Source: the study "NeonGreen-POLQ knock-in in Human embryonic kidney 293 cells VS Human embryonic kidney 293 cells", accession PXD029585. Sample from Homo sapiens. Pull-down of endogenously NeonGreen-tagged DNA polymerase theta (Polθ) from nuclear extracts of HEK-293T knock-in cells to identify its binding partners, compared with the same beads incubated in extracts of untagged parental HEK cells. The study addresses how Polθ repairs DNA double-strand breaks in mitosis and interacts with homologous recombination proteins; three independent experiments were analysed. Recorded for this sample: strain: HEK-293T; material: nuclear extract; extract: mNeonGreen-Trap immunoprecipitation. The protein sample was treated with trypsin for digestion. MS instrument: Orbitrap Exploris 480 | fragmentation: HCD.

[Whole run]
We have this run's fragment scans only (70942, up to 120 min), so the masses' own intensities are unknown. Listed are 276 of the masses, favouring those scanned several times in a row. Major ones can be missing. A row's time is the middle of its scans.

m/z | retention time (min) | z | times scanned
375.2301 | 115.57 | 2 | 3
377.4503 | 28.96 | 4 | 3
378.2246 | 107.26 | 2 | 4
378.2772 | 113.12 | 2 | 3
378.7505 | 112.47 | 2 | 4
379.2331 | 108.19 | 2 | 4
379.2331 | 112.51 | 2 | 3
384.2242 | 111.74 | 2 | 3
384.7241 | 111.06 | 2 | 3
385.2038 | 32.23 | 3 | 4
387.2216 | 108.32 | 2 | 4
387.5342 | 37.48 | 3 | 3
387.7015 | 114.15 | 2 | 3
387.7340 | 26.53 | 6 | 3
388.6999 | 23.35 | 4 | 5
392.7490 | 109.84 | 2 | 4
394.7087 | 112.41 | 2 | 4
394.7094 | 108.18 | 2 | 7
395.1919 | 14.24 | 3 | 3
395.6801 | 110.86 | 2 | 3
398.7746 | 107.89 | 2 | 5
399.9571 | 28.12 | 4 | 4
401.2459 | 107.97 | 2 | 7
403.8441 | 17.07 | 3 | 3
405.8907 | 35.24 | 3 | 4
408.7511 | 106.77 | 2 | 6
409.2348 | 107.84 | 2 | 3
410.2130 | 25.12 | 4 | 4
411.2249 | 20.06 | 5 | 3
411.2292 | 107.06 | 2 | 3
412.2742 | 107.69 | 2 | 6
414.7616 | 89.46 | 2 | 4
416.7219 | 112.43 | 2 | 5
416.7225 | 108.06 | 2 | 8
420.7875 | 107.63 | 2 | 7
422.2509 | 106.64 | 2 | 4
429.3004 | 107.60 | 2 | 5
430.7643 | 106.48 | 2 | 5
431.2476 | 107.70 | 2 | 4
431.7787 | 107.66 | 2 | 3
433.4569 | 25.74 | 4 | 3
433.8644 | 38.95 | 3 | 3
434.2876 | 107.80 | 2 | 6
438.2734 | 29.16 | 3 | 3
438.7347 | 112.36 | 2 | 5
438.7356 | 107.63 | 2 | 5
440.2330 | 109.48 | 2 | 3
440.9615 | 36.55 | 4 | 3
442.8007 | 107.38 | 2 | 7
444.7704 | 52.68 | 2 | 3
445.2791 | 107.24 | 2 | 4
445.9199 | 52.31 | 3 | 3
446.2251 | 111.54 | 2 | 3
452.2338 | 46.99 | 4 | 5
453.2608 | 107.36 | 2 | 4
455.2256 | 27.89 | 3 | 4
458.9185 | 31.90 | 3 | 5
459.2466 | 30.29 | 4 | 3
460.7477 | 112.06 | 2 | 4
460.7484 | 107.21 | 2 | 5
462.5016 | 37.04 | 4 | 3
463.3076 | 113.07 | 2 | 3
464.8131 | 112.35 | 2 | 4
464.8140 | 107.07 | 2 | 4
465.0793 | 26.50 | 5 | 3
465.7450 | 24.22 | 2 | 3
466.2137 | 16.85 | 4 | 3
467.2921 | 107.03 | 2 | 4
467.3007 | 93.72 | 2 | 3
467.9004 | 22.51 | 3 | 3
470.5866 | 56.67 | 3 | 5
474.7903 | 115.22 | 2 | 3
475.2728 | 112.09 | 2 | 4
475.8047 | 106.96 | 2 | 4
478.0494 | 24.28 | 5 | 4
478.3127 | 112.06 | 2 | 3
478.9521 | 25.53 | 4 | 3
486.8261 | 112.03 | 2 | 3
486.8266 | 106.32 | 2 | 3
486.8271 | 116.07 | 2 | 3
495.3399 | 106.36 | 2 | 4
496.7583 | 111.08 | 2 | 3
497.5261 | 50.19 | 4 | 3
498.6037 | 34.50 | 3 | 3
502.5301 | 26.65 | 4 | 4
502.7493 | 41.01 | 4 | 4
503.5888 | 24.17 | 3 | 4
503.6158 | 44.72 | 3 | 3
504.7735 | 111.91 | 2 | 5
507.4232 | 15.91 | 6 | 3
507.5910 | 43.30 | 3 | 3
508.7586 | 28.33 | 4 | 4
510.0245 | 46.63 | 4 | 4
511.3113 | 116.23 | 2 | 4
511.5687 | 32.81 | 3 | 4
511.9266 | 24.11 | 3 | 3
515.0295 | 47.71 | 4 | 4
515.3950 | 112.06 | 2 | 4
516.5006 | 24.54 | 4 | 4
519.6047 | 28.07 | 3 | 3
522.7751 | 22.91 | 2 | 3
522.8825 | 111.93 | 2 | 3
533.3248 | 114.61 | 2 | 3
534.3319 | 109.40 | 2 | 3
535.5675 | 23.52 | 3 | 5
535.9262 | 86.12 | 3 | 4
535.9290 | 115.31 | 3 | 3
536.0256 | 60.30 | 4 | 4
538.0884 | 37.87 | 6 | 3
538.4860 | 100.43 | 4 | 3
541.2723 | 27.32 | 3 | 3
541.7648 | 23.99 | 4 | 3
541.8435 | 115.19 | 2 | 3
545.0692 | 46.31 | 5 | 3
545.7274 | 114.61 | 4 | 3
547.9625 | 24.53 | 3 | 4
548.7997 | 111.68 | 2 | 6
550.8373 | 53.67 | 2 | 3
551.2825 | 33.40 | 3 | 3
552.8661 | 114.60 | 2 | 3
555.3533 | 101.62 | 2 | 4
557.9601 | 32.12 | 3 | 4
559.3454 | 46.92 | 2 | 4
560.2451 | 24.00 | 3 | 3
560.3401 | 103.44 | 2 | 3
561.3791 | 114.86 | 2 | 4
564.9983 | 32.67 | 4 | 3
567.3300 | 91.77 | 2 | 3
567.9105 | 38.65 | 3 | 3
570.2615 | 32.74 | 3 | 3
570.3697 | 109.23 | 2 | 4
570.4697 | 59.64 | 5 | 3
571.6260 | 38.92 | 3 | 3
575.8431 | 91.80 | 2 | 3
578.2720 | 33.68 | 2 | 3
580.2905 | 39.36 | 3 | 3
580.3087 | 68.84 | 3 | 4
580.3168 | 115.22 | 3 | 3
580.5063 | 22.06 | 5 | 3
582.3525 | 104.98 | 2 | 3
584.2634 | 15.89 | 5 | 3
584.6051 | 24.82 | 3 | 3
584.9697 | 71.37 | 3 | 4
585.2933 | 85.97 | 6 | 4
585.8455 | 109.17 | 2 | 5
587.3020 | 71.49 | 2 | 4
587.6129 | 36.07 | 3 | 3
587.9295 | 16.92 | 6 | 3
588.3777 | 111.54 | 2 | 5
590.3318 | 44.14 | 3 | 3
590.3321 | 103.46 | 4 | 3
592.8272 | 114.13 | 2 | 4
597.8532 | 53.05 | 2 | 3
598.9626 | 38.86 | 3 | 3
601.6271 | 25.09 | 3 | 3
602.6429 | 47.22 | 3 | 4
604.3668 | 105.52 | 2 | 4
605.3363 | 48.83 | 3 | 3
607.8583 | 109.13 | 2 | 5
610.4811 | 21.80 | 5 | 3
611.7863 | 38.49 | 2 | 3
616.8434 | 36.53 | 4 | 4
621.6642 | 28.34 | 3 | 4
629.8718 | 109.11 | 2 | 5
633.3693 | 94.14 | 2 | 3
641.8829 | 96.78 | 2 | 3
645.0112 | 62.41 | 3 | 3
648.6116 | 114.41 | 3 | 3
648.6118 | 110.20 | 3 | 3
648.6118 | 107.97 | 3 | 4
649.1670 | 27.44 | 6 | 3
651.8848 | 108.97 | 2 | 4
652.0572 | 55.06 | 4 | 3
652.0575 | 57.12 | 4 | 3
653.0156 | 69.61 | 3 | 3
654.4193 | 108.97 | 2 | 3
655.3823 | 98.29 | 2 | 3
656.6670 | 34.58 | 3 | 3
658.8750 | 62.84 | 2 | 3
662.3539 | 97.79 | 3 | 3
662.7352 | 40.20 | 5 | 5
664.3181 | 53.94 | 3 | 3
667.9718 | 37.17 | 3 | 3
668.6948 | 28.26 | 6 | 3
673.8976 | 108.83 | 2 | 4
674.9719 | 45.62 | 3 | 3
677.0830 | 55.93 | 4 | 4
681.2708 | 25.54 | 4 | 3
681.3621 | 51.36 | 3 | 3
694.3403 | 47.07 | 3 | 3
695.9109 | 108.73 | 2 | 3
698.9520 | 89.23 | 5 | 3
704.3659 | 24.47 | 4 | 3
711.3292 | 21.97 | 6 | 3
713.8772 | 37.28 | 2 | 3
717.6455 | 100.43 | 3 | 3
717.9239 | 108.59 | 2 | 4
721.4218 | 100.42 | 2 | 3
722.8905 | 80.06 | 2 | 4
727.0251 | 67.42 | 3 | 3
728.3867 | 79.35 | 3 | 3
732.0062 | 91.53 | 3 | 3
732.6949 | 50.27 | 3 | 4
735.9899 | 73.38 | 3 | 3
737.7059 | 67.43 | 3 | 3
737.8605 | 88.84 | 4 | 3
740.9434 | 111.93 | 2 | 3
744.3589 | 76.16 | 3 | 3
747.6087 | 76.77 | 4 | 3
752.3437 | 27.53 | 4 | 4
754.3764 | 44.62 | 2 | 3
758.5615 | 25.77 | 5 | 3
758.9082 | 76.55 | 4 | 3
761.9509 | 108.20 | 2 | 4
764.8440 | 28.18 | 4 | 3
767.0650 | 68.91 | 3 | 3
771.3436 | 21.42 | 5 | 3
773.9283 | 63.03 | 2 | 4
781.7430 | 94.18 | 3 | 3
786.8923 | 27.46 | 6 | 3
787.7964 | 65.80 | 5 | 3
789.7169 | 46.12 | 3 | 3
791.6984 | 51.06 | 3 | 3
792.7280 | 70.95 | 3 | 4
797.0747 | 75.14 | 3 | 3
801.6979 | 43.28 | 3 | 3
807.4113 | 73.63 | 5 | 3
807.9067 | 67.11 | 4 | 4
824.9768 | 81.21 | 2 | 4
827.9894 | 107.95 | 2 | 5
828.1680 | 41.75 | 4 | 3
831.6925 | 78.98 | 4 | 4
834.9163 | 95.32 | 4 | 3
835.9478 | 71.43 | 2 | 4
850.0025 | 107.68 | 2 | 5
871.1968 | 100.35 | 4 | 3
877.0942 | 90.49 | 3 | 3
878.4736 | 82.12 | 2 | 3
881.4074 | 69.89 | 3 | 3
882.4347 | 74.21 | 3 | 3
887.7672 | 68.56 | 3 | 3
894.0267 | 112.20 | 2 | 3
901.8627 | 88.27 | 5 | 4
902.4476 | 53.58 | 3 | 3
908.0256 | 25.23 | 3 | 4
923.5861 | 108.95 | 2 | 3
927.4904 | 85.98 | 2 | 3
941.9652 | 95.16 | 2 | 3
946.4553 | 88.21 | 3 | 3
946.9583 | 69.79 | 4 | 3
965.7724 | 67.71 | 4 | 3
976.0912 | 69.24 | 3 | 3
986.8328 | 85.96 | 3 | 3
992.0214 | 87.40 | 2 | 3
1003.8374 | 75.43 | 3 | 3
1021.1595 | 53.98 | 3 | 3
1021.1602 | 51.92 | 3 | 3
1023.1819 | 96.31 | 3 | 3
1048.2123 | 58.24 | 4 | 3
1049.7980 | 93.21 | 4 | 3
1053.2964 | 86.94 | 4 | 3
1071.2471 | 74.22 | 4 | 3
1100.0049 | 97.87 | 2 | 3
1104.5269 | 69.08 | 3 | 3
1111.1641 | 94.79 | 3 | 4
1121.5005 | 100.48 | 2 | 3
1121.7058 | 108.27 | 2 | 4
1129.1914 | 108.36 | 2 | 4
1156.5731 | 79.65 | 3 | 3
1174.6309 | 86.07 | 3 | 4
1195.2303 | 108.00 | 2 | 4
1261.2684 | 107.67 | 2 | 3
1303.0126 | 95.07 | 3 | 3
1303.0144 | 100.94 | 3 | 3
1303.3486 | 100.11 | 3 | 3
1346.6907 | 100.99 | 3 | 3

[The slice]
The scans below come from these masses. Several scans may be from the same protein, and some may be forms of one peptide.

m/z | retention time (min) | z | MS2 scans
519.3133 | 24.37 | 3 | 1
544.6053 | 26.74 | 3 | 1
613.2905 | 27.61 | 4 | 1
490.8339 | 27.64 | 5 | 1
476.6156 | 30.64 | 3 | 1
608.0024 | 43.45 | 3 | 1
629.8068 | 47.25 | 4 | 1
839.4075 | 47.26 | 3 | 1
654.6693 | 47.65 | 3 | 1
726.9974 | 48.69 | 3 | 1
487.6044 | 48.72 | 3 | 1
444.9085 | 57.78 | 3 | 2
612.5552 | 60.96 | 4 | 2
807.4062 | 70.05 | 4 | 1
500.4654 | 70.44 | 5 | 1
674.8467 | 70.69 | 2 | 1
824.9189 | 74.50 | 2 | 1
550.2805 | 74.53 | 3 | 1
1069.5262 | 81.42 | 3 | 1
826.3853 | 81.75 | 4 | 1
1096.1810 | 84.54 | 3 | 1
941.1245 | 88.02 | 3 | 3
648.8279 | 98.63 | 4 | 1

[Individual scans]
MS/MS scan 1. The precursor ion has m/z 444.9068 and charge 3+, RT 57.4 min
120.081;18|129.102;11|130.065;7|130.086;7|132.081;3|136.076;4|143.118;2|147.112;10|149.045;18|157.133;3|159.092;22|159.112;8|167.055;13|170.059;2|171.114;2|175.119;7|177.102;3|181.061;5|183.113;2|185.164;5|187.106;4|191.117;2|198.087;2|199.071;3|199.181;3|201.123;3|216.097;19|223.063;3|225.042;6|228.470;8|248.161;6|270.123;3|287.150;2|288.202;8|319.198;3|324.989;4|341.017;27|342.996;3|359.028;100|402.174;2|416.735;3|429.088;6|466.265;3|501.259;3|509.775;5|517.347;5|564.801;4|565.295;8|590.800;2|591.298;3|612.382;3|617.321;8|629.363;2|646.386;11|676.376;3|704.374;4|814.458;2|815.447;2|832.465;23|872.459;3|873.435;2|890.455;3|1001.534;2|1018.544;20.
Explained peaks:
- y1+, 147.112
- y2+, 248.161
- y4+, 517.347
- y5+, 646.386
- y6+, 832.465
- y6++, 416.735
- y7+, 1018.544
- y7++, 509.775
- y9++, 617.321
- b2+, 187.106
- y1-H2O+, 129.102
- y1-NH3+, 130.086
- y5-NH3+, 629.363
- y6-H2O+, 814.458
- y7-NH3++, 501.259
- y8-H2O++, 564.801
- y8-NH3++, 565.295
- a2+, 159.112
- SQW internal, 402.174
- imm W, 159.092
Best match: VSQWWERLTK
Probability correct: 99%
Alternatives: nothing close
From: Very-long-chain (3R)-3-hydroxyacyl-CoA dehydratase 3 (HACD3, Q9P035)

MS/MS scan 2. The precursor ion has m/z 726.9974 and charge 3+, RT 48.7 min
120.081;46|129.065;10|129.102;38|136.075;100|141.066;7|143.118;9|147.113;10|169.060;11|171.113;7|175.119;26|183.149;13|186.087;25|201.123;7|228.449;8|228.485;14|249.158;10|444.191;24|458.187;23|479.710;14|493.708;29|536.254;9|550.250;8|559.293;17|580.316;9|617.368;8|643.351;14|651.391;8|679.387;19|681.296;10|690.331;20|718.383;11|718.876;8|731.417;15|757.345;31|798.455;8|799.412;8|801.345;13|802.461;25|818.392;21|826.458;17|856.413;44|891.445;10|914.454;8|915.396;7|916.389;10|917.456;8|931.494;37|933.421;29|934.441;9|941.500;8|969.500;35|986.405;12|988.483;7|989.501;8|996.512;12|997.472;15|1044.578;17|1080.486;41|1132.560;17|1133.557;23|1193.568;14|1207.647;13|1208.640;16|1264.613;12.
Explained peaks:
- y1+, 175.119
- y4+, 559.293
- y5+, 690.331
- y6+, 818.392
- y7+, 933.421
- y8+, 1080.486
- y9+, 1193.568
- y10+, 1264.613
- b2+, 186.087
- b7++, 458.187
- b8+, 986.405
- b8++, 493.708
- b9++, 550.250
- b11++, 681.296
- y7-NH3+, 916.389
- b2-NH3+, 169.060
- imm F, 120.081
- imm Y, 136.075
Best match: GQYEHYHAIFDQMQQQR
Probability correct: 99%
Alternatives: nothing close
From: Serine/threonine-protein kinase Nek1 (NEK1, Q96PY6)

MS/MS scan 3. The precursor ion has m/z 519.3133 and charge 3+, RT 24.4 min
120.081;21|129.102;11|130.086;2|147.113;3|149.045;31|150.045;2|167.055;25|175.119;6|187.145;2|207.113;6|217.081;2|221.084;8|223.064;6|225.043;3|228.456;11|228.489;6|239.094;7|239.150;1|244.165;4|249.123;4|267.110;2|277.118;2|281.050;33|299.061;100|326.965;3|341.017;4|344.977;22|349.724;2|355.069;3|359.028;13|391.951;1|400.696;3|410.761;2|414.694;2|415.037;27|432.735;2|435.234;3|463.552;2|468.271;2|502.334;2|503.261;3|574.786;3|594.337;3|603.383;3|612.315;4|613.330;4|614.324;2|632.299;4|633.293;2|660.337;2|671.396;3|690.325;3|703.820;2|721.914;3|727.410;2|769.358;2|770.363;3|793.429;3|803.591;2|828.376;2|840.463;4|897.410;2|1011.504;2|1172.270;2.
Explained peaks:
- y1+, 147.113
- y4+, 502.334
- y5+, 603.383
- y11++, 671.396
- y12++, 721.914
- b7+, 840.463
- y1-H2O+, 129.102
- y1-NH3+, 130.086
- b8-H2O++, 468.271
- a2+, 187.145
Best match: LTQRQVNITVQKK
Probability correct: 85%
Alternatives: nothing close
From: Very-long-chain (3R)-3-hydroxyacyl-CoA dehydratase 3 (HACD3, Q9P035)

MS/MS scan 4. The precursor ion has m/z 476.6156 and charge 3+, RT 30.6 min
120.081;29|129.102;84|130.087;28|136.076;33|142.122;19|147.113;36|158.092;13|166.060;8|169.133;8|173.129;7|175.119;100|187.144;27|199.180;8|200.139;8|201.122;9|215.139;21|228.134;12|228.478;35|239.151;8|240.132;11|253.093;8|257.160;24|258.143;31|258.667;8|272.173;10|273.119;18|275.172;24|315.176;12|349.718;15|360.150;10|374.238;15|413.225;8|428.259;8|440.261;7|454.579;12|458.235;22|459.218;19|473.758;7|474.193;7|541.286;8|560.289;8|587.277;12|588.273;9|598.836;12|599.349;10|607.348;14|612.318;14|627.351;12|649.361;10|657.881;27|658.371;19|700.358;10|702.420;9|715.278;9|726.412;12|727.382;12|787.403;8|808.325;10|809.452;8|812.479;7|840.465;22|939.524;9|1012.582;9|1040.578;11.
Compared with scan 3, this peptide measures about 128.09 Da lighter. The peaks in common include scan 3's b7+ and y1+. Shifted by that mass, divided by the ion's charge: that scan's y4+ to 374.238 (y3+ here), y11++ to 607.348 (y10++ here), y12++ to 657.881 (y11++ here).
Explained peaks:
- y1+, 147.113
- y2+, 275.172
- y3+, 374.238
- y6+, 702.420
- y10++, 607.348
- y11++, 657.881
- b2+, 215.139
- b5+, 627.351
- b6+, 726.412
- b7+, 840.465
- y1-H2O+, 129.102
- y1-NH3+, 130.087
- y2-H2O+, 257.160
- y2-NH3+, 258.143
- y10-NH3++, 598.836
- y11-NH3++, 649.361
- a2+, 187.144
- QRQ internal, 413.225
Best match: LTQRQVNITVQK
Probability correct: 99%
Alternatives: nothing close
From: Very-long-chain (3R)-3-hydroxyacyl-CoA dehydratase 3 (HACD3, Q9P035)

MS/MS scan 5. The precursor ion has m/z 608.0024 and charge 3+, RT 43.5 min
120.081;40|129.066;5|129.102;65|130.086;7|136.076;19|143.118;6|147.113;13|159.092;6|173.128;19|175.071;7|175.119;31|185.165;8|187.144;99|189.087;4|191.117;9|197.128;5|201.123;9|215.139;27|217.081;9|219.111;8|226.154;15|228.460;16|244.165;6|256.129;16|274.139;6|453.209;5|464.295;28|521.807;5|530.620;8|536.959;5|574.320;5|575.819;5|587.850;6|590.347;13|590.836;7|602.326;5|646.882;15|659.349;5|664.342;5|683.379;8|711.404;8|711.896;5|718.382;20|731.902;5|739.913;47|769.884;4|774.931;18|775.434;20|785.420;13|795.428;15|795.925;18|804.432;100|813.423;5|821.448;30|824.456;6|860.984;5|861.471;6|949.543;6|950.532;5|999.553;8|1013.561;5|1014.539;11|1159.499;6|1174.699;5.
Explained peaks:
- y1+, 175.119
- y7+, 821.448
- y8+, 949.543
- y10+, 1174.699
- y10++, 587.850
- y13++, 718.382
- y14++, 774.931
- b2+, 175.071
- b3+, 274.139
- y7-NH3+, 804.432
- b3-H2O+, 256.129
- precursor-NH3+++, 602.326
- imm Y, 136.076
- y14++ M+1, 775.434
Best match: SSVLASCPKKPVSSYLR
Probability correct: 90%
Alternatives: nothing close
From: Transcription factor A, mitochondrial (TFAM, Q00059)

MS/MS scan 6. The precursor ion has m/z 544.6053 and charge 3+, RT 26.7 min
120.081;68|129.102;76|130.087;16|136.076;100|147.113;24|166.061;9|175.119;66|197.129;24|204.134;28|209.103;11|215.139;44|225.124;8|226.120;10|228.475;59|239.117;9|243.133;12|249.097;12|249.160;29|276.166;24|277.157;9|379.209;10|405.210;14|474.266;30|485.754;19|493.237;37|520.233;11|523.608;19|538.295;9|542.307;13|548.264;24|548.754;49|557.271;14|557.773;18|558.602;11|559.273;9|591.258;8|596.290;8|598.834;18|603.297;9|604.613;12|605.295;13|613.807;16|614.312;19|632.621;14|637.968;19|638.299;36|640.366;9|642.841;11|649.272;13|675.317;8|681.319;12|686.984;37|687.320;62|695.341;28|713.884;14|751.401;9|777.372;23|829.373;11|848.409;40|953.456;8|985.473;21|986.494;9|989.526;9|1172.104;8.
Explained peaks:
- y1+, 175.119
- y2+, 276.166
- y3+, 405.210
- y4+, 520.233
- y5+, 649.272
- y6+, 777.372
- y7+, 848.409
- y8+, 985.473
- y8++, 493.237
- y9++, 557.271
- y10++, 613.807
- y11++, 695.341
- b2+, 243.133
- b10++, 614.312
- y9-H2O++, 548.264
- y9-NH3++, 548.754
- b2-H2O+, 225.124
- b10-H2O++, 605.295
- a2+, 215.139
- HA internal, 209.103
- LY-CO internal, 249.160
- LY internal, 277.157
- IQH internal, 379.209
- imm Y, 136.076
- y9++ M+1, 557.773
Best match: ELYIQHAKEDETR
Probability correct: 99%
Alternatives: nothing close
From: Transcription factor A, mitochondrial (TFAM, Q00059)

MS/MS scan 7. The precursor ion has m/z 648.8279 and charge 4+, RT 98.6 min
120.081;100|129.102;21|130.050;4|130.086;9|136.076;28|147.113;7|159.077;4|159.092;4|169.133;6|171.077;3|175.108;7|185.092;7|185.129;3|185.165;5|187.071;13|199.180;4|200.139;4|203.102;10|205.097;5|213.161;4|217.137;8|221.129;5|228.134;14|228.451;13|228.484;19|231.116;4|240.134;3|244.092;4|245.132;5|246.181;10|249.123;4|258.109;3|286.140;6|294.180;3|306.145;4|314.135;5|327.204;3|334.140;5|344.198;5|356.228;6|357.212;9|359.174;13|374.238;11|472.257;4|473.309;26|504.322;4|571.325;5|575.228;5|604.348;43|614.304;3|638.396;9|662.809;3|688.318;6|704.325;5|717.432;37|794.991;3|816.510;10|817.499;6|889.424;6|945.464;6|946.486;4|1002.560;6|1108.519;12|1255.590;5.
Explained peaks:
- y1+, 147.113
- y2+, 246.181
- y3+, 374.238
- y4+, 473.309
- y5+, 604.348
- y6+, 717.432
- y7+, 816.510
- y9+, 1002.560
- b2+, 203.102
- b5+, 575.228
- b6+, 688.318
- b8+, 945.464
- b9+, 1108.519
- b10+, 1255.590
- y1-H2O+, 129.102
- y1-NH3+, 130.086
- y3-H2O+, 356.228
- y3-NH3+, 357.212
- b2-H2O+, 185.092
- b3-H2O+, 314.135
- b11-H2O++, 662.809
- a2+, 175.108
- GE-CO internal, 159.077
- VL-CO internal, 185.165
- GE internal, 187.071
- VQ-CO internal, 200.139
- FG internal, 205.097
- VL internal, 213.161
- LM-CO internal, 217.137
- TF-CO internal, 221.129
- VQ internal, 228.134
- MV internal, 231.116
- QD internal, 244.092
- LM internal, 245.132
- TF internal, 249.123
- EQ internal, 258.109
- GEV internal, 286.140
- TFG internal, 306.145
- VQV internal, 327.204
- FGE internal, 334.140
- VLM internal, 344.198
- MVQ internal, 359.174
- LMVQ internal, 472.257
- imm F, 120.081
- imm Y, 136.076
Best match: TTEQDLKEYFSTFGEVLMVQVK
Probability correct: 99%
Alternatives: nothing close
From: TAR DNA-binding protein 43 (TARDBP, Q13148)

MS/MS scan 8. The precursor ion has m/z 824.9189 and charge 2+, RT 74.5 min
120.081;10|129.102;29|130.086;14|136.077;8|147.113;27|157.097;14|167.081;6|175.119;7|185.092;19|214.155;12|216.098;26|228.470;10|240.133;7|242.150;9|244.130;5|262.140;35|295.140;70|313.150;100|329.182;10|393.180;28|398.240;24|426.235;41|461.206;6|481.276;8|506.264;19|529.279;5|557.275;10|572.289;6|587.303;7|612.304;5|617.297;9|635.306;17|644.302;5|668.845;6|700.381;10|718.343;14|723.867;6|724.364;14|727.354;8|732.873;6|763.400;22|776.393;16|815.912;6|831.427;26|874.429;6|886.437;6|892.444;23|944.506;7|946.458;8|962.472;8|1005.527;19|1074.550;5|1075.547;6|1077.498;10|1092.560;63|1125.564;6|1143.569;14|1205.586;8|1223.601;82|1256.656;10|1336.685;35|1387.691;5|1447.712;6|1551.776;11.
Explained peaks:
- y1+, 147.113
- y2+, 262.140
- y3+, 393.180
- y4+, 506.264
- y5+, 635.306
- y6+, 763.400
- y7+, 892.444
- y8+, 1005.527
- y9+, 1092.560
- y10+, 1223.601
- y10++, 612.304
- y11+, 1336.685
- y11++, 668.845
- y12++, 732.873
- y13+, 1551.776
- y13++, 776.393
- b2+, 185.092
- b3+, 313.150
- b4+, 426.235
- b5+, 557.275
- b6+, 644.302
- b8+, 886.437
- b10+, 1143.569
- b10++, 572.289
- b11+, 1256.656
- b12+, 1387.691
- y1-H2O+, 129.102
- y1-NH3+, 130.086
- y2-H2O+, 244.130
- y5-H2O+, 617.297
- y7-H2O+, 874.429
- y9-H2O+, 1074.550
- y10-H2O+, 1205.586
- y12-NH3+, 1447.712
- y12-H2O++, 723.867
- y12-NH3++, 724.364
- b2-H2O+, 167.081
- b3-H2O+, 295.140
- b10-H2O+, 1125.564
- a2+, 157.097
- a4+, 398.240
- a5+, 529.279
- precursor-H2O++, 815.912
- QI-CO internal, 214.155
- SQ internal, 216.098
- QI internal, 242.150
- SQI internal, 329.182
- MSLE internal, 461.206
- y9-H2O+ M+1, 1075.547
Best match: PSQIMSLEKEIMDK
Probability correct: 99%
Alternatives: nothing close
From: Transcription factor A, mitochondrial (TFAM, Q00059)

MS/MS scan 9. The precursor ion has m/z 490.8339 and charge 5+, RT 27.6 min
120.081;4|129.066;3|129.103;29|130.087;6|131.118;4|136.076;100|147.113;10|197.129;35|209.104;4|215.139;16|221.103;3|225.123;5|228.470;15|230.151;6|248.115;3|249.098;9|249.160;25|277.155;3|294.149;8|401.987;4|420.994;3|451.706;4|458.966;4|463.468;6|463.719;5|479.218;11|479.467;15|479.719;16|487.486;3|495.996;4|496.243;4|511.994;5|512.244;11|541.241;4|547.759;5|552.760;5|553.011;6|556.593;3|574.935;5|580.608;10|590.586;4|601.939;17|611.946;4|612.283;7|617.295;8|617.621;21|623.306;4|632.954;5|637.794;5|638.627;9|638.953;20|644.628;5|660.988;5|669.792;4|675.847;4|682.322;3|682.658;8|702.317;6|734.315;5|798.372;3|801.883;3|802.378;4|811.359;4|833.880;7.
Explained peaks:
- y1+, 147.113
- y2+, 294.149
- y8++, 547.759
- y9++, 612.283
- y10++, 669.792
- y11++, 734.315
- y13++, 833.880
- y14+++, 601.939
- y15+++, 644.628
- y16+++, 682.322
- y1-H2O+, 129.103
- y1-NH3+, 130.087
- y2-CH4SO+, 230.151
- y10-CH4SO++, 637.794
- y11-CH4SO++, 702.317
- y13-CH4SO++, 801.883
- b2-H2O+, 225.123
- a2+, 215.139
- imm Y, 136.076
- y16+++ M+1, 682.658
- y13-CH4SO++ M+1, 802.378
Best match: ELYIQHAKEDETRYHNEM(ox)K
Probability correct: 99%
Alternatives: nothing close
From: Transcription factor A, mitochondrial (TFAM, Q00059)

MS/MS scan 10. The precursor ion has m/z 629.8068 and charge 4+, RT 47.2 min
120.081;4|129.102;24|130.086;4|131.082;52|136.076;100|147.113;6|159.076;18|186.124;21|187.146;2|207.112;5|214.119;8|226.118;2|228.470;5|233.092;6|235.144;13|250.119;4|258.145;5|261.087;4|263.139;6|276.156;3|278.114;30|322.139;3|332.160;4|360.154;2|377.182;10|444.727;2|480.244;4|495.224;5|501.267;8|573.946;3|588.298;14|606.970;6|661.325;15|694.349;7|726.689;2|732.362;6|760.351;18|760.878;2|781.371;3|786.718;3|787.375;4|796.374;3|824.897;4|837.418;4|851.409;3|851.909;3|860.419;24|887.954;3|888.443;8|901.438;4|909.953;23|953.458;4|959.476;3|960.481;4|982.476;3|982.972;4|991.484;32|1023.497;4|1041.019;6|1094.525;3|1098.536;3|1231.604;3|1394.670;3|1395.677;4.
Explained peaks:
- y1+, 147.113
- y2+, 276.156
- y4+, 501.267
- y5+, 588.298
- y7+, 760.351
- y8+, 888.443
- y8++, 444.727
- y9+, 959.476
- y9++, 480.244
- y14++, 824.897
- y15++, 860.419
- y15+++, 573.946
- y16++, 909.953
- y16+++, 606.970
- y17++, 991.484
- y17+++, 661.325
- y18++, 1041.019
- y18+++, 694.349
- y19+++, 732.362
- y20+++, 786.718
- b2+, 159.076
- b3+, 322.139
- y1-H2O+, 129.102
- y1-NH3+, 130.086
- y2-H2O+, 258.145
- y15-NH3++, 851.909
- y16-NH3++, 901.438
- y17-H2O++, 982.476
- y17-NH3++, 982.972
- a2+, 131.082
- KG internal, 186.124
- NV internal, 214.119
- PQ internal, 226.118
- VY-CO internal, 235.144
- YN-CO internal, 250.119
- VY internal, 263.139
- YN internal, 278.114
- YNV internal, 377.182
- imm F, 120.081
- imm Y, 136.076
- y9+ M+1, 960.481
Best match: SAYNVYVAERFQEAKGDSPQEK
Probability correct: 99%
Alternatives: nothing close
From: Transcription factor A, mitochondrial (TFAM, Q00059)

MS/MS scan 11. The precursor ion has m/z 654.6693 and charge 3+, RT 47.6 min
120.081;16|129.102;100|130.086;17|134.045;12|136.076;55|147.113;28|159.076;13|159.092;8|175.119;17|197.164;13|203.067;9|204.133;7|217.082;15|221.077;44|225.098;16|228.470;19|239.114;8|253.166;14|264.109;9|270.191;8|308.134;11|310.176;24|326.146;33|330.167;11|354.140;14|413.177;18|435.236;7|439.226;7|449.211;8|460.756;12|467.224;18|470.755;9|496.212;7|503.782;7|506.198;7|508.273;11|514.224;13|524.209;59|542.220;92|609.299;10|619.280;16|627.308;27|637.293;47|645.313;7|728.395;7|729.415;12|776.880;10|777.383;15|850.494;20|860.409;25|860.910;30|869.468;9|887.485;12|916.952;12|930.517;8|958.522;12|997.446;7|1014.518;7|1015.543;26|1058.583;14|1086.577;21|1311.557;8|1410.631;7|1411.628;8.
Explained peaks:
- y1+, 147.113
- y2+, 310.176
- y13++, 860.409
- y14++, 916.952
- b12++, 776.880
- y1-H2O+, 129.102
- y1-NH3+, 130.086
- imm Y, 136.076
- imm W, 159.092
- b12++ M+1, 777.383
- y13++ M+1, 860.910
Best match: KIYQDAYRAEWQVYK with an M+1 precursor
Probability correct: 85%
Alternatives: nothing close
From: Transcription factor A, mitochondrial (TFAM, Q00059)

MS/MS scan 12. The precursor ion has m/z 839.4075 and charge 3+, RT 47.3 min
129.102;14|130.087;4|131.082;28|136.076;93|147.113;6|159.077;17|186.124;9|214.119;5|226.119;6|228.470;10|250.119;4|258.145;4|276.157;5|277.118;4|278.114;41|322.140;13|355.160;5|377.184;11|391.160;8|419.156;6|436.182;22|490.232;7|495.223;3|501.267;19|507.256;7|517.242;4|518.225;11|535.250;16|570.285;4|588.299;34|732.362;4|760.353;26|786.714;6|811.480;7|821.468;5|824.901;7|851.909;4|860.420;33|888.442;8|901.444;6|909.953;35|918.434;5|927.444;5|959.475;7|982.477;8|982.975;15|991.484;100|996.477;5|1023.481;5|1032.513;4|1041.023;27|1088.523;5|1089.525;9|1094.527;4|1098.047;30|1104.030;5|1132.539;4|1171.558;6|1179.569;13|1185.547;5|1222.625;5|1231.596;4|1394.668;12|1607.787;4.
Same neutral mass as scan 10, at another charge and at about the same time. Recurring here: scan 10's y9+, y14++, y15++, y16++, y17++, y18++, y19+++ and y20+++.
Explained peaks:
- y1+, 147.113
- y2+, 276.157
- y4+, 501.267
- y5+, 588.299
- y7+, 760.353
- y8+, 888.442
- y9+, 959.475
- y10+, 1088.523
- y14++, 824.901
- y15++, 860.420
- y16++, 909.953
- y17++, 991.484
- y18++, 1041.023
- y19++, 1098.047
- y19+++, 732.362
- y20++, 1179.569
- y20+++, 786.714
- b2+, 159.077
- b3+, 322.140
- b4+, 436.182
- b5+, 535.250
- b21++, 1185.547
- y1-H2O+, 129.102
- y1-NH3+, 130.087
- y2-H2O+, 258.145
- y5-H2O+, 570.285
- y15-NH3++, 851.909
- y16-NH3++, 901.444
- y17-H2O++, 982.477
- y17-NH3++, 982.975
- y18-NH3++, 1032.513
- y19-NH3++, 1089.525
- b4-NH3+, 419.156
- b5-H2O+, 517.242
- b5-NH3+, 518.225
- a2+, 131.082
- a5+, 507.256
- KG internal, 186.124
- NV internal, 214.119
- PQ internal, 226.119
- YN-CO internal, 250.119
- YN internal, 278.114
- PQE internal, 355.160
- YNV internal, 377.184
- imm Y, 136.076
Best match: SAYNVYVAERFQEAKGDSPQEK
Probability correct: 99%
Alternatives: nothing close
From: Transcription factor A, mitochondrial (TFAM, Q00059)

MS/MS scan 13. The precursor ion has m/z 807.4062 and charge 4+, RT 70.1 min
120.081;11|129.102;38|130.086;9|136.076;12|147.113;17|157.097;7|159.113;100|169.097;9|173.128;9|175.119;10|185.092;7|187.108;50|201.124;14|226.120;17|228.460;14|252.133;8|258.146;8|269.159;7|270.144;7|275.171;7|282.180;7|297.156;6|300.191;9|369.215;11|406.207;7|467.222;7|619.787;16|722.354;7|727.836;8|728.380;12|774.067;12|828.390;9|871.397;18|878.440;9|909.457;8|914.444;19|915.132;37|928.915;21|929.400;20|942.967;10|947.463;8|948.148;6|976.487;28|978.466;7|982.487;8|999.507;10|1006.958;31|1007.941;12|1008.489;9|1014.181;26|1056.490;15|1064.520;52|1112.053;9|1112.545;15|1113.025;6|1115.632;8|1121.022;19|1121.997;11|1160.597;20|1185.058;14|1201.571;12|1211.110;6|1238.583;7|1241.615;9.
Explained peaks:
- y1+, 147.113
- y2+, 275.171
- y3+, 406.207
- y10+, 1238.583
- y10++, 619.787
- y12++, 727.836
- y15++, 871.397
- y16++, 928.915
- y18++, 1006.958
- y19++, 1056.490
- y20++, 1121.022
- y21++, 1185.058
- y22++, 1241.615
- y25+++, 914.444
- y26+++, 947.463
- y27+++, 976.487
- y28+++, 1014.181
- b2+, 187.108
- b3+, 300.191
- b11+, 1115.632
- y1-H2O+, 129.102
- y1-NH3+, 130.086
- y2-NH3+, 258.146
- b2-H2O+, 169.097
- b3-H2O+, 282.180
- b4-H2O+, 369.215
- a2+, 159.113
- VG internal, 157.097
- IS-CO internal, 173.128
- IS internal, 201.124
Best match: SVISVTSALKEVGVDSSLTDTRETSEEMQK
Probability correct: 99%
Alternatives: nothing close
From: Serine/threonine-protein kinase Nek1 (NEK1, Q96PY6)
Further peaks fit a co-eluting peptide: AGPATSPPKTPPQLEALQELHPYMEGAQLR/4 at m/z 807.67, with y1+ 175.119, b3+ 226.120, b4+ 297.156, y9+ 1064.520, y10+ 1201.571

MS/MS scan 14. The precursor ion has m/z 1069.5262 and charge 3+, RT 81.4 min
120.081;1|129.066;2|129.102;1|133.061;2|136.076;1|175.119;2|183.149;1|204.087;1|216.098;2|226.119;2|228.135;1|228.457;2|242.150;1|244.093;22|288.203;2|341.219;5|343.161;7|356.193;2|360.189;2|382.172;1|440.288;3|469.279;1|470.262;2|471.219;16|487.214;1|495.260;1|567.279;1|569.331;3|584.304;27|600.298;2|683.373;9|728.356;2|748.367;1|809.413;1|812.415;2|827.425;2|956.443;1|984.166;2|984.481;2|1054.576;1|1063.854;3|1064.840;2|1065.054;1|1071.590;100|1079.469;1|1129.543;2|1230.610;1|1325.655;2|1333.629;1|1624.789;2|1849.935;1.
Explained peaks:
- y1+, 175.119
- y2+, 288.203
- y6+, 748.367
- y9+, 1079.469
- precursor-NH3+++, 1063.854
- imm F, 120.081
Best match: QEKRPLFLAPDFDRWLDESDAEMELR
Probability correct: 60%
Alternatives: nothing close
From: Very-long-chain (3R)-3-hydroxyacyl-CoA dehydratase 3 (HACD3, Q9P035), if the peptide is right

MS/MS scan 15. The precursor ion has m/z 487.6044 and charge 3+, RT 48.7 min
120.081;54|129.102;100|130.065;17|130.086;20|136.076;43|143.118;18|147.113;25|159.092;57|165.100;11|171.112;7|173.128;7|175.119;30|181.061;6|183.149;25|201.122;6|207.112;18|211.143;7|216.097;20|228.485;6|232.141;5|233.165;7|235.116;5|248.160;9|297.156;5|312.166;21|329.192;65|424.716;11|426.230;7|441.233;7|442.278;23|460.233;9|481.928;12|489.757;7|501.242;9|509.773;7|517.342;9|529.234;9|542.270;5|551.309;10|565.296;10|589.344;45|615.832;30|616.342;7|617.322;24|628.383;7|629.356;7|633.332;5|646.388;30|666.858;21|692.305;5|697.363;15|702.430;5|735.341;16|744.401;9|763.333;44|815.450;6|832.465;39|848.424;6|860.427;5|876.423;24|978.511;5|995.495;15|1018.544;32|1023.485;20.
Relative to scan 1, the neutral mass is about 128.09 Da heavier. Recurring here: scan 1's y1+, y2+, y4+, y5+, y6+, y7+, y7++ and y9++.
Explained peaks:
- y1+, 147.113
- y2+, 248.160
- y4+, 517.342
- y5+, 646.388
- y6+, 832.465
- y7+, 1018.544
- y7++, 509.773
- y9++, 617.322
- y10++, 666.858
- y1-H2O+, 129.102
- y1-NH3+, 130.086
- y5-H2O+, 628.383
- y5-NH3+, 629.356
- y6-NH3+, 815.450
- y8-NH3++, 565.296
- b2-NH3+, 211.143
- b4-NH3+, 426.230
- b8-NH3++, 542.270
- precursor-NH3+++, 481.928
- VSQW internal, 501.242
- imm W, 159.092
Best match: KVSQWWERLTK
Probability correct: 99%
Alternatives: nothing close
From: Very-long-chain (3R)-3-hydroxyacyl-CoA dehydratase 3 (HACD3, Q9P035)

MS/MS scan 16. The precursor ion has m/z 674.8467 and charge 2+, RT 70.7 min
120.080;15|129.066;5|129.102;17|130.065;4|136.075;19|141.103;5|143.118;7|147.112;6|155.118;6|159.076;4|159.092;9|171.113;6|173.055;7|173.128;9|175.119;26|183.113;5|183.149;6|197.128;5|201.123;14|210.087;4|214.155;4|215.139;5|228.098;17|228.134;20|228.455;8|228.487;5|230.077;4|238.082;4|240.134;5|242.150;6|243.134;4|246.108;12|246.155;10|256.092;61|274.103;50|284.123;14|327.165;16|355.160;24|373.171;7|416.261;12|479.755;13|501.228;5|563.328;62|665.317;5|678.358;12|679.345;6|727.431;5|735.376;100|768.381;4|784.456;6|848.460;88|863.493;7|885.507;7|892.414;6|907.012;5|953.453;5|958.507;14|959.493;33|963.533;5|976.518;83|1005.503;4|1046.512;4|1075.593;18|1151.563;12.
Explained peaks:
- y1+, 175.119
- y2+, 246.155
- y4+, 416.261
- y5+, 563.328
- y6+, 678.358
- y7+, 735.376
- y8+, 848.460
- y9+, 976.518
- y10+, 1075.593
- b2+, 173.055
- b3+, 274.103
- b4+, 373.171
- b5+, 501.228
- y9-H2O+, 958.507
- y9-NH3+, 959.493
- y9-H2O++, 479.755
- b3-H2O+, 256.092
- b4-H2O+, 355.160
- a3+, 246.108
- LG-CO internal, 143.118
- GT internal, 159.076
- LG internal, 171.113
- TV-CO internal, 173.128
- TV-H2O internal, 183.113
- TV internal, 201.123
- QL-CO internal, 214.155
- VQ internal, 228.134
- QL internal, 242.150
- imm F, 120.080
Best match: DGTVQLGDFGIAR
Probability correct: 99%
Alternatives: nothing close
From: Serine/threonine-protein kinase Nek1 (NEK1, Q96PY6)

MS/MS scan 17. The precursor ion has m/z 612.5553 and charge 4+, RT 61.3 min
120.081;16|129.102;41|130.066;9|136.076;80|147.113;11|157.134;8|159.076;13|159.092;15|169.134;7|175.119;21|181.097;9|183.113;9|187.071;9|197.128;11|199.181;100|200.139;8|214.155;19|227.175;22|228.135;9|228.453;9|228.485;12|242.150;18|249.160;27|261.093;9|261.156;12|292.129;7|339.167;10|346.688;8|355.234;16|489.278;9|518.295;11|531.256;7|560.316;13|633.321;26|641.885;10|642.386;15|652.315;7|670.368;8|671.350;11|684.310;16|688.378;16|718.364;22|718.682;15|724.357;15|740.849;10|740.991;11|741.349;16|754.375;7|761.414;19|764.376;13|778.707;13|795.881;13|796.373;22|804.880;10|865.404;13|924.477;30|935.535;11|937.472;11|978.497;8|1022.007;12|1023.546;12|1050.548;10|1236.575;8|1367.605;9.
Explained peaks:
- y1+, 175.119
- y5+, 633.321
- y6+, 761.414
- y7+, 924.477
- y8+, 1023.546
- y16++, 1022.007
- y17+++, 724.357
- y18+++, 778.707
- a2+, 249.160
- imm Y, 136.076
- imm W, 159.092
Best match: IYQDAYRAEWQVYKEEISR
Probability correct: 90%
Alternatives: nothing close
From: Transcription factor A, mitochondrial (TFAM, Q00059)
Further peaks fit a co-eluting peptide: LIQLMEEIM(ox)AEKENK/3 at m/z 612.31, with y1+ 147.113, b2+ 227.175, y2+ 261.156, b3+ 355.234, y4+ 518.295, y7+ 865.404, y8+ 978.497, y10+ 1236.575

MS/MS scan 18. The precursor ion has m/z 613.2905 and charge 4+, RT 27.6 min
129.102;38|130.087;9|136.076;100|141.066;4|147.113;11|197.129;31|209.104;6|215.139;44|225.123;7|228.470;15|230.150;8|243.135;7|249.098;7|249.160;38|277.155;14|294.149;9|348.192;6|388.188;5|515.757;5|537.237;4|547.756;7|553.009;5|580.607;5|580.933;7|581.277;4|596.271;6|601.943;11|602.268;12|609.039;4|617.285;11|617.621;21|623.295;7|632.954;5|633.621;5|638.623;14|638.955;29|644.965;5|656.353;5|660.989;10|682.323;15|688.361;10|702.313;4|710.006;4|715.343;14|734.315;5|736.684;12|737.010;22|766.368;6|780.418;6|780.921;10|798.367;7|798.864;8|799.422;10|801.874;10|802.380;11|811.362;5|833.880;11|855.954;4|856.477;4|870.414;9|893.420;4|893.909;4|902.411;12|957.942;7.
Same neutral mass as scan 9, at another charge and at about the same time. Shared peaks include that scan's y1+, y2+, y8++, y11++, y13++, y14+++ and y16+++.
Explained peaks:
- y1+, 147.113
- y2+, 294.149
- y4+, 537.237
- y8++, 547.756
- y11++, 734.315
- y12++, 798.367
- y13++, 833.880
- y14++, 902.411
- y14+++, 601.943
- y16+++, 682.323
- y17+++, 736.684
- b2+, 243.135
- y1-H2O+, 129.102
- y1-NH3+, 130.087
- y2-CH4SO+, 230.150
- y8-CH4SO++, 515.757
- y11-CH4SO++, 702.313
- y12-CH4SO++, 766.368
- y14-CH4SO++, 870.414
- b2-H2O+, 225.123
- b3-H2O+, 388.188
- a2+, 215.139
- precursor-NH3++++, 609.039
- imm Y, 136.076
- y12++ M+1, 798.864
Best match: ELYIQHAKEDETRYHNEM(ox)K
Probability correct: 99%
Alternatives: nothing close
From: Transcription factor A, mitochondrial (TFAM, Q00059)

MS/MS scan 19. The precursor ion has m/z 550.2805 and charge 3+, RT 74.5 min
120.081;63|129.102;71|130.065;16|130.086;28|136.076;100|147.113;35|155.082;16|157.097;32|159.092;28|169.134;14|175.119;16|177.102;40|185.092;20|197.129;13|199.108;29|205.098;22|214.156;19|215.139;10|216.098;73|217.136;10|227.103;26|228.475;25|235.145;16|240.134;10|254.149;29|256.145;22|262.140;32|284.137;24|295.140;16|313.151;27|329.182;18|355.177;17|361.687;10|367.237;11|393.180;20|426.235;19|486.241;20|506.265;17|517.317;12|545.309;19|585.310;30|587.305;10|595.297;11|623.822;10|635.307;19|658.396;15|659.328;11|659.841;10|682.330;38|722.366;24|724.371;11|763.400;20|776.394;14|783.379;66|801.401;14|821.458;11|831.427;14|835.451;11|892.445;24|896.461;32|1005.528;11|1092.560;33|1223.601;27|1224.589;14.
Same neutral mass as scan 8, at another charge and at about the same time. The peaks in common include scan 8's y4+, y5+, y6+, y7+, y8+, y9+, y10+ and y13++.
Explained peaks:
- y1+, 147.113
- y2+, 262.140
- y3+, 393.180
- y4+, 506.265
- y5+, 635.307
- y6+, 763.400
- y7+, 892.445
- y8+, 1005.528
- y9+, 1092.560
- y10+, 1223.601
- y13++, 776.394
- b2+, 185.092
- b3+, 313.151
- b4+, 426.235
- y1-H2O+, 129.102
- y1-NH3+, 130.086
- y11-H2O++, 659.841
- b3-H2O+, 295.140
- a2+, 157.097
- SQI internal, 329.182
Best match: PSQIMSLEKEIMDK
Probability correct: 99%
Alternatives: nothing close
From: Transcription factor A, mitochondrial (TFAM, Q00059)

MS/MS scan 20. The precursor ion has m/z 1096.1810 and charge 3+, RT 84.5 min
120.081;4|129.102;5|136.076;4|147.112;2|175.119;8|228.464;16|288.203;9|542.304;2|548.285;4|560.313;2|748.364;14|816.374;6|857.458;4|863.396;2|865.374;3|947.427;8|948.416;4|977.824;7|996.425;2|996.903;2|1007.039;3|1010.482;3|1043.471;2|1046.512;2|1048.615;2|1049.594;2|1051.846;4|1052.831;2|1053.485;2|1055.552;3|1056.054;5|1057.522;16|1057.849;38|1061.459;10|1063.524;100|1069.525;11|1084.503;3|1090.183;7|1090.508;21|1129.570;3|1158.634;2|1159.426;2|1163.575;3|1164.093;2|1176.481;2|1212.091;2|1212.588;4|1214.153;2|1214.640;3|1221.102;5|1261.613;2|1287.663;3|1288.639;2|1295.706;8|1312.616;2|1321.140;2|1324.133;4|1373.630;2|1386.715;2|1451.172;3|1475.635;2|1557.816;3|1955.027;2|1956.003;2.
Explained peaks:
- y1+, 175.119
- y2+, 288.203
- y4+, 548.285
- y6+, 748.364
- y7+, 863.396
- y9+, 1159.426
- y13++, 865.374
- y15++, 996.425
- y23++, 1451.172
- y24+++, 1010.482
- b4+, 542.304
- b11+, 1295.706
- b13+, 1557.816
- b14++, 857.458
- b16++, 1007.039
- b19++, 1212.588
- y9-H3PO4+, 1061.459
- y10-H3PO4+, 1176.481
- y12-H3PO4+, 1475.635
- y13-H3PO4++, 816.374
- y15-H3PO4++, 947.427
- y22-H3PO4++, 1324.133
- b17-H2O++, 1055.552
- b17-NH3++, 1056.054
- b19-H3PO4++, 1163.575
- b20-H3PO4++, 1221.102
- b22-H3PO4++, 1321.140
- precursor-H3PO4+++, 1063.524
- precursor-H2O+++, 1090.183
- precursor-NH3+++, 1090.508
- imm F, 120.081
Best match: QEKRPLFLAPDFDRWLDES(ph)DAEMELR
Probability correct: 95%
Alternatives: nothing close
From: Very-long-chain (3R)-3-hydroxyacyl-CoA dehydratase 3 (HACD3, Q9P035)

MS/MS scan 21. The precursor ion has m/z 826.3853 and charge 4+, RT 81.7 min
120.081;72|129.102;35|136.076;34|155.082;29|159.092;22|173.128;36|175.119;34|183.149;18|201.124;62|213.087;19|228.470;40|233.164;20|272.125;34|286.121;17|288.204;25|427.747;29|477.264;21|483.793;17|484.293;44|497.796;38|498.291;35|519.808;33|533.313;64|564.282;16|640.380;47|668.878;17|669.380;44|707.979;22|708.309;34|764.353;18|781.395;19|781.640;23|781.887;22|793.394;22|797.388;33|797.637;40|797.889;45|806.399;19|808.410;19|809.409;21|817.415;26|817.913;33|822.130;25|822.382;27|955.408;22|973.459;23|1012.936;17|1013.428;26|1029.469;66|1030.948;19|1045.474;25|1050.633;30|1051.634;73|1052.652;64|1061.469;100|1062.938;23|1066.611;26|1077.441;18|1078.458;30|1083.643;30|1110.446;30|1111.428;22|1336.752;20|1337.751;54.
Relative to scan 20, the neutral mass is about 15.99 Da heavier. The peaks in common include that scan's y1+ and y2+. Moved by the same mass: that scan's y4+ to 564.282, y6+ to 764.353.
Explained peaks:
- y1+, 175.119
- y2+, 288.204
- y4+, 564.282
- y6+, 764.353
- y17++, 1110.446
- b9+, 1083.643
- y9-H3PO4+, 1077.441
- y9-CH4SO+, 1111.428
- y15-H3PO4++, 955.408
- y16-H3PO4++, 1012.936
- y17-H3PO4++, 1061.469
- y17-CH4SO++, 1078.458
- b8-H2O++, 497.796
- b8-NH3++, 498.291
- b9-NH3+, 1066.611
- b9-H2O++, 533.313
- precursor-NH3++++, 822.130
- imm F, 120.081
- imm W, 159.092
- precursor-NH3++++ M+1, 822.382
Best match: QEKRPLFLAPDFDRWLDES(ph)DAEM(ox)ELR
Probability correct: 80%
Alternatives: nothing close
From: Very-long-chain (3R)-3-hydroxyacyl-CoA dehydratase 3 (HACD3, Q9P035), if the peptide is right

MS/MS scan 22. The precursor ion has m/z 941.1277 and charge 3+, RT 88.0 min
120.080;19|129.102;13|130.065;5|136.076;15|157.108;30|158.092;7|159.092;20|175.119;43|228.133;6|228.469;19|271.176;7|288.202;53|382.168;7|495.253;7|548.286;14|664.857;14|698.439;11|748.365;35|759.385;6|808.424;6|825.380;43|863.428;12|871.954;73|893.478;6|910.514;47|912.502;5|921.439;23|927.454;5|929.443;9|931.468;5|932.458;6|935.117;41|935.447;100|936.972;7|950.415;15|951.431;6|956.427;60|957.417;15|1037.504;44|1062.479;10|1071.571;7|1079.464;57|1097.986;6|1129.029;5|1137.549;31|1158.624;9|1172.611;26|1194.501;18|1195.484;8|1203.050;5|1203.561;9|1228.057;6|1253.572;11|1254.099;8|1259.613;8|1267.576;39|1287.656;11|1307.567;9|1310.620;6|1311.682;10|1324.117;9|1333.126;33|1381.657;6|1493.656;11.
Relative to scan 20, the neutral mass is about 465.16 Da lighter. The peaks in common include scan 20's y1+, y2+, y4+ and y6+.
Explained peaks:
- y1+, 175.119
- y2+, 288.202
- y4+, 548.286
- y6+, 748.365
- y8+, 950.415
- y9+, 1079.464
- y10+, 1194.501
- y11+, 1307.567
- y12+, 1493.656
- y13++, 825.380
- y15++, 956.427
- y17++, 1062.479
- y18++, 1097.986
- y20++, 1228.057
- y22++, 1333.126
- b6+, 698.439
- b8+, 910.514
- b10+, 1172.611
- b11++, 664.857
- b14++, 871.954
- b17++, 1037.504
- b19++, 1137.549
- b20++, 1203.050
- b21++, 1267.576
- b22++, 1324.117
- y1-H2O+, 157.108
- y1-NH3+, 158.092
- y2-NH3+, 271.176
- b8-NH3+, 893.478
- b11-NH3+, 1311.682
- b19-NH3++, 1129.029
- precursor-H2O+++, 935.117
- precursor-NH3+++, 935.447
- imm F, 120.080
- imm W, 159.092
- b20++ M+1, 1203.561
Best match: RPLFLAPDFDRWLDESDAEMELR
Probability correct: 99%
Alternatives: nothing close
From: Very-long-chain (3R)-3-hydroxyacyl-CoA dehydratase 3 (HACD3, Q9P035)

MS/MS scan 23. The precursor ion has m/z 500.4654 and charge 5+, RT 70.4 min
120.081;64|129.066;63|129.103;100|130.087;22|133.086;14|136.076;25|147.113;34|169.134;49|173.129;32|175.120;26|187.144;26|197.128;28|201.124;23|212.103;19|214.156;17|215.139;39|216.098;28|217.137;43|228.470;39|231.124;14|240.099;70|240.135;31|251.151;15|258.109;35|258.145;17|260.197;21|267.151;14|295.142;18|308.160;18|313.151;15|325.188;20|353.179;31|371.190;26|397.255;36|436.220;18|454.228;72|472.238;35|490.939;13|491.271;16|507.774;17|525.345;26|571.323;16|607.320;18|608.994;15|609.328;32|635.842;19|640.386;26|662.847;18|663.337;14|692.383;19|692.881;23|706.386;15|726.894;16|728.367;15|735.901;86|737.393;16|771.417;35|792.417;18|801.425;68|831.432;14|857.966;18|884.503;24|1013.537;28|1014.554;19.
Explained peaks:
- y1+, 147.113
- y2+, 260.197
- y3+, 397.255
- y4+, 525.345
- y5+, 640.386
- y6+, 771.417
- y7+, 884.503
- y8+, 1013.537
- y9++, 571.323
- y10++, 635.842
- y11++, 692.383
- y12++, 735.901
- y12+++, 490.939
- y13++, 801.425
- y14++, 857.966
- b2+, 258.109
- b3+, 371.190
- b4+, 472.238
- y1-H2O+, 129.103
- y1-NH3+, 130.087
- y12-H2O++, 726.894
- y13-H2O++, 792.417
- b2-H2O+, 240.099
- b3-H2O+, 353.179
- b4-H2O+, 454.228
- SL-CO internal, 173.129
- LT-CO internal, 187.144
- LT-H2O internal, 197.128
- SL internal, 201.124
- LT internal, 215.139
- SQ internal, 216.098
- EK-H2O internal, 240.135
- HL internal, 251.151
- EK internal, 258.145
- PSQ-H2O internal, 295.142
- PSQ internal, 313.151
- y12+++ M+1, 491.271
- y11++ M+1, 692.881
Best match: EQLTPSQIMSLEKEIMDKHLK
Probability correct: 99%
Alternatives: nothing close
From: Transcription factor A, mitochondrial (TFAM, Q00059)

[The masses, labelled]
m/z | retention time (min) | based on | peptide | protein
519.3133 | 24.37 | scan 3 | LTQRQVNITVQKK | HACD3
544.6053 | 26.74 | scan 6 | ELYIQHAKEDETR | TFAM
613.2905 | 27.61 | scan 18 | ELYIQHAKEDETRYHNEM(ox)K | TFAM
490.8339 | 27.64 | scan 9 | ELYIQHAKEDETRYHNEM(ox)K | TFAM
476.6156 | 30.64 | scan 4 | LTQRQVNITVQK | HACD3
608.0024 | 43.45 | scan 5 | SSVLASCPKKPVSSYLR | TFAM
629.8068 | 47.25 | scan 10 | SAYNVYVAERFQEAKGDSPQEK | TFAM
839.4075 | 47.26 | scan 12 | SAYNVYVAERFQEAKGDSPQEK | TFAM
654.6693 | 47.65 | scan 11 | KIYQDAYRAEWQVYK with an M+1 precursor | TFAM
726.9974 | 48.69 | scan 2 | GQYEHYHAIFDQMQQQR | NEK1
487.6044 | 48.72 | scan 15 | KVSQWWERLTK | HACD3
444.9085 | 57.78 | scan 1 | VSQWWERLTK | HACD3
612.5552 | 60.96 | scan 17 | IYQDAYRAEWQVYKEEISR | TFAM
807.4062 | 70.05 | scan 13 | SVISVTSALKEVGVDSSLTDTRETSEEMQK | NEK1
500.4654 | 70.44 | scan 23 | EQLTPSQIMSLEKEIMDKHLK | TFAM
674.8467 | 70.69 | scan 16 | DGTVQLGDFGIAR | NEK1
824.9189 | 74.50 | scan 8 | PSQIMSLEKEIMDK | TFAM
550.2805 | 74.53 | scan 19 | PSQIMSLEKEIMDK | TFAM
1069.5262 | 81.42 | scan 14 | QEKRPLFLAPDFDRWLDESDAEMELR (uncertain) | HACD3, if the peptide is right
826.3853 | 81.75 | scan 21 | QEKRPLFLAPDFDRWLDES(ph)DAEM(ox)ELR (uncertain) | HACD3, if the peptide is right
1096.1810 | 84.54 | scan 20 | QEKRPLFLAPDFDRWLDES(ph)DAEMELR | HACD3
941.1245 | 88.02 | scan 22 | RPLFLAPDFDRWLDESDAEMELR | HACD3
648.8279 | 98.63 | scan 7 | TTEQDLKEYFSTFGEVLMVQVK | TARDBP

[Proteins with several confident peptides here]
- Scans 1, 3, 4, 15, 20 and 22: 6 peptides of Very-long-chain (3R)-3-hydroxyacyl-CoA dehydratase 3 (HACD3, Q9P035). These scans cover residues 73-121 of its 362 residues. Scans 14 and 21 may belong here too.
- Scans 2, 13 and 16: 3 peptides of Serine/threonine-protein kinase Nek1 (NEK1, Q96PY6). These scans cover residues 139-151, 441-457 and 672-701 of its 1258 residues.
- Scans 5, 6, 8, 9, 10, 11, 12, 17, 18, 19 and 23: 8 peptides of Transcription factor A, mitochondrial (TFAM, Q00059). These scans cover residues 43-59, 97-116, 119-139, 160-181 and 198-216 of its 246 residues.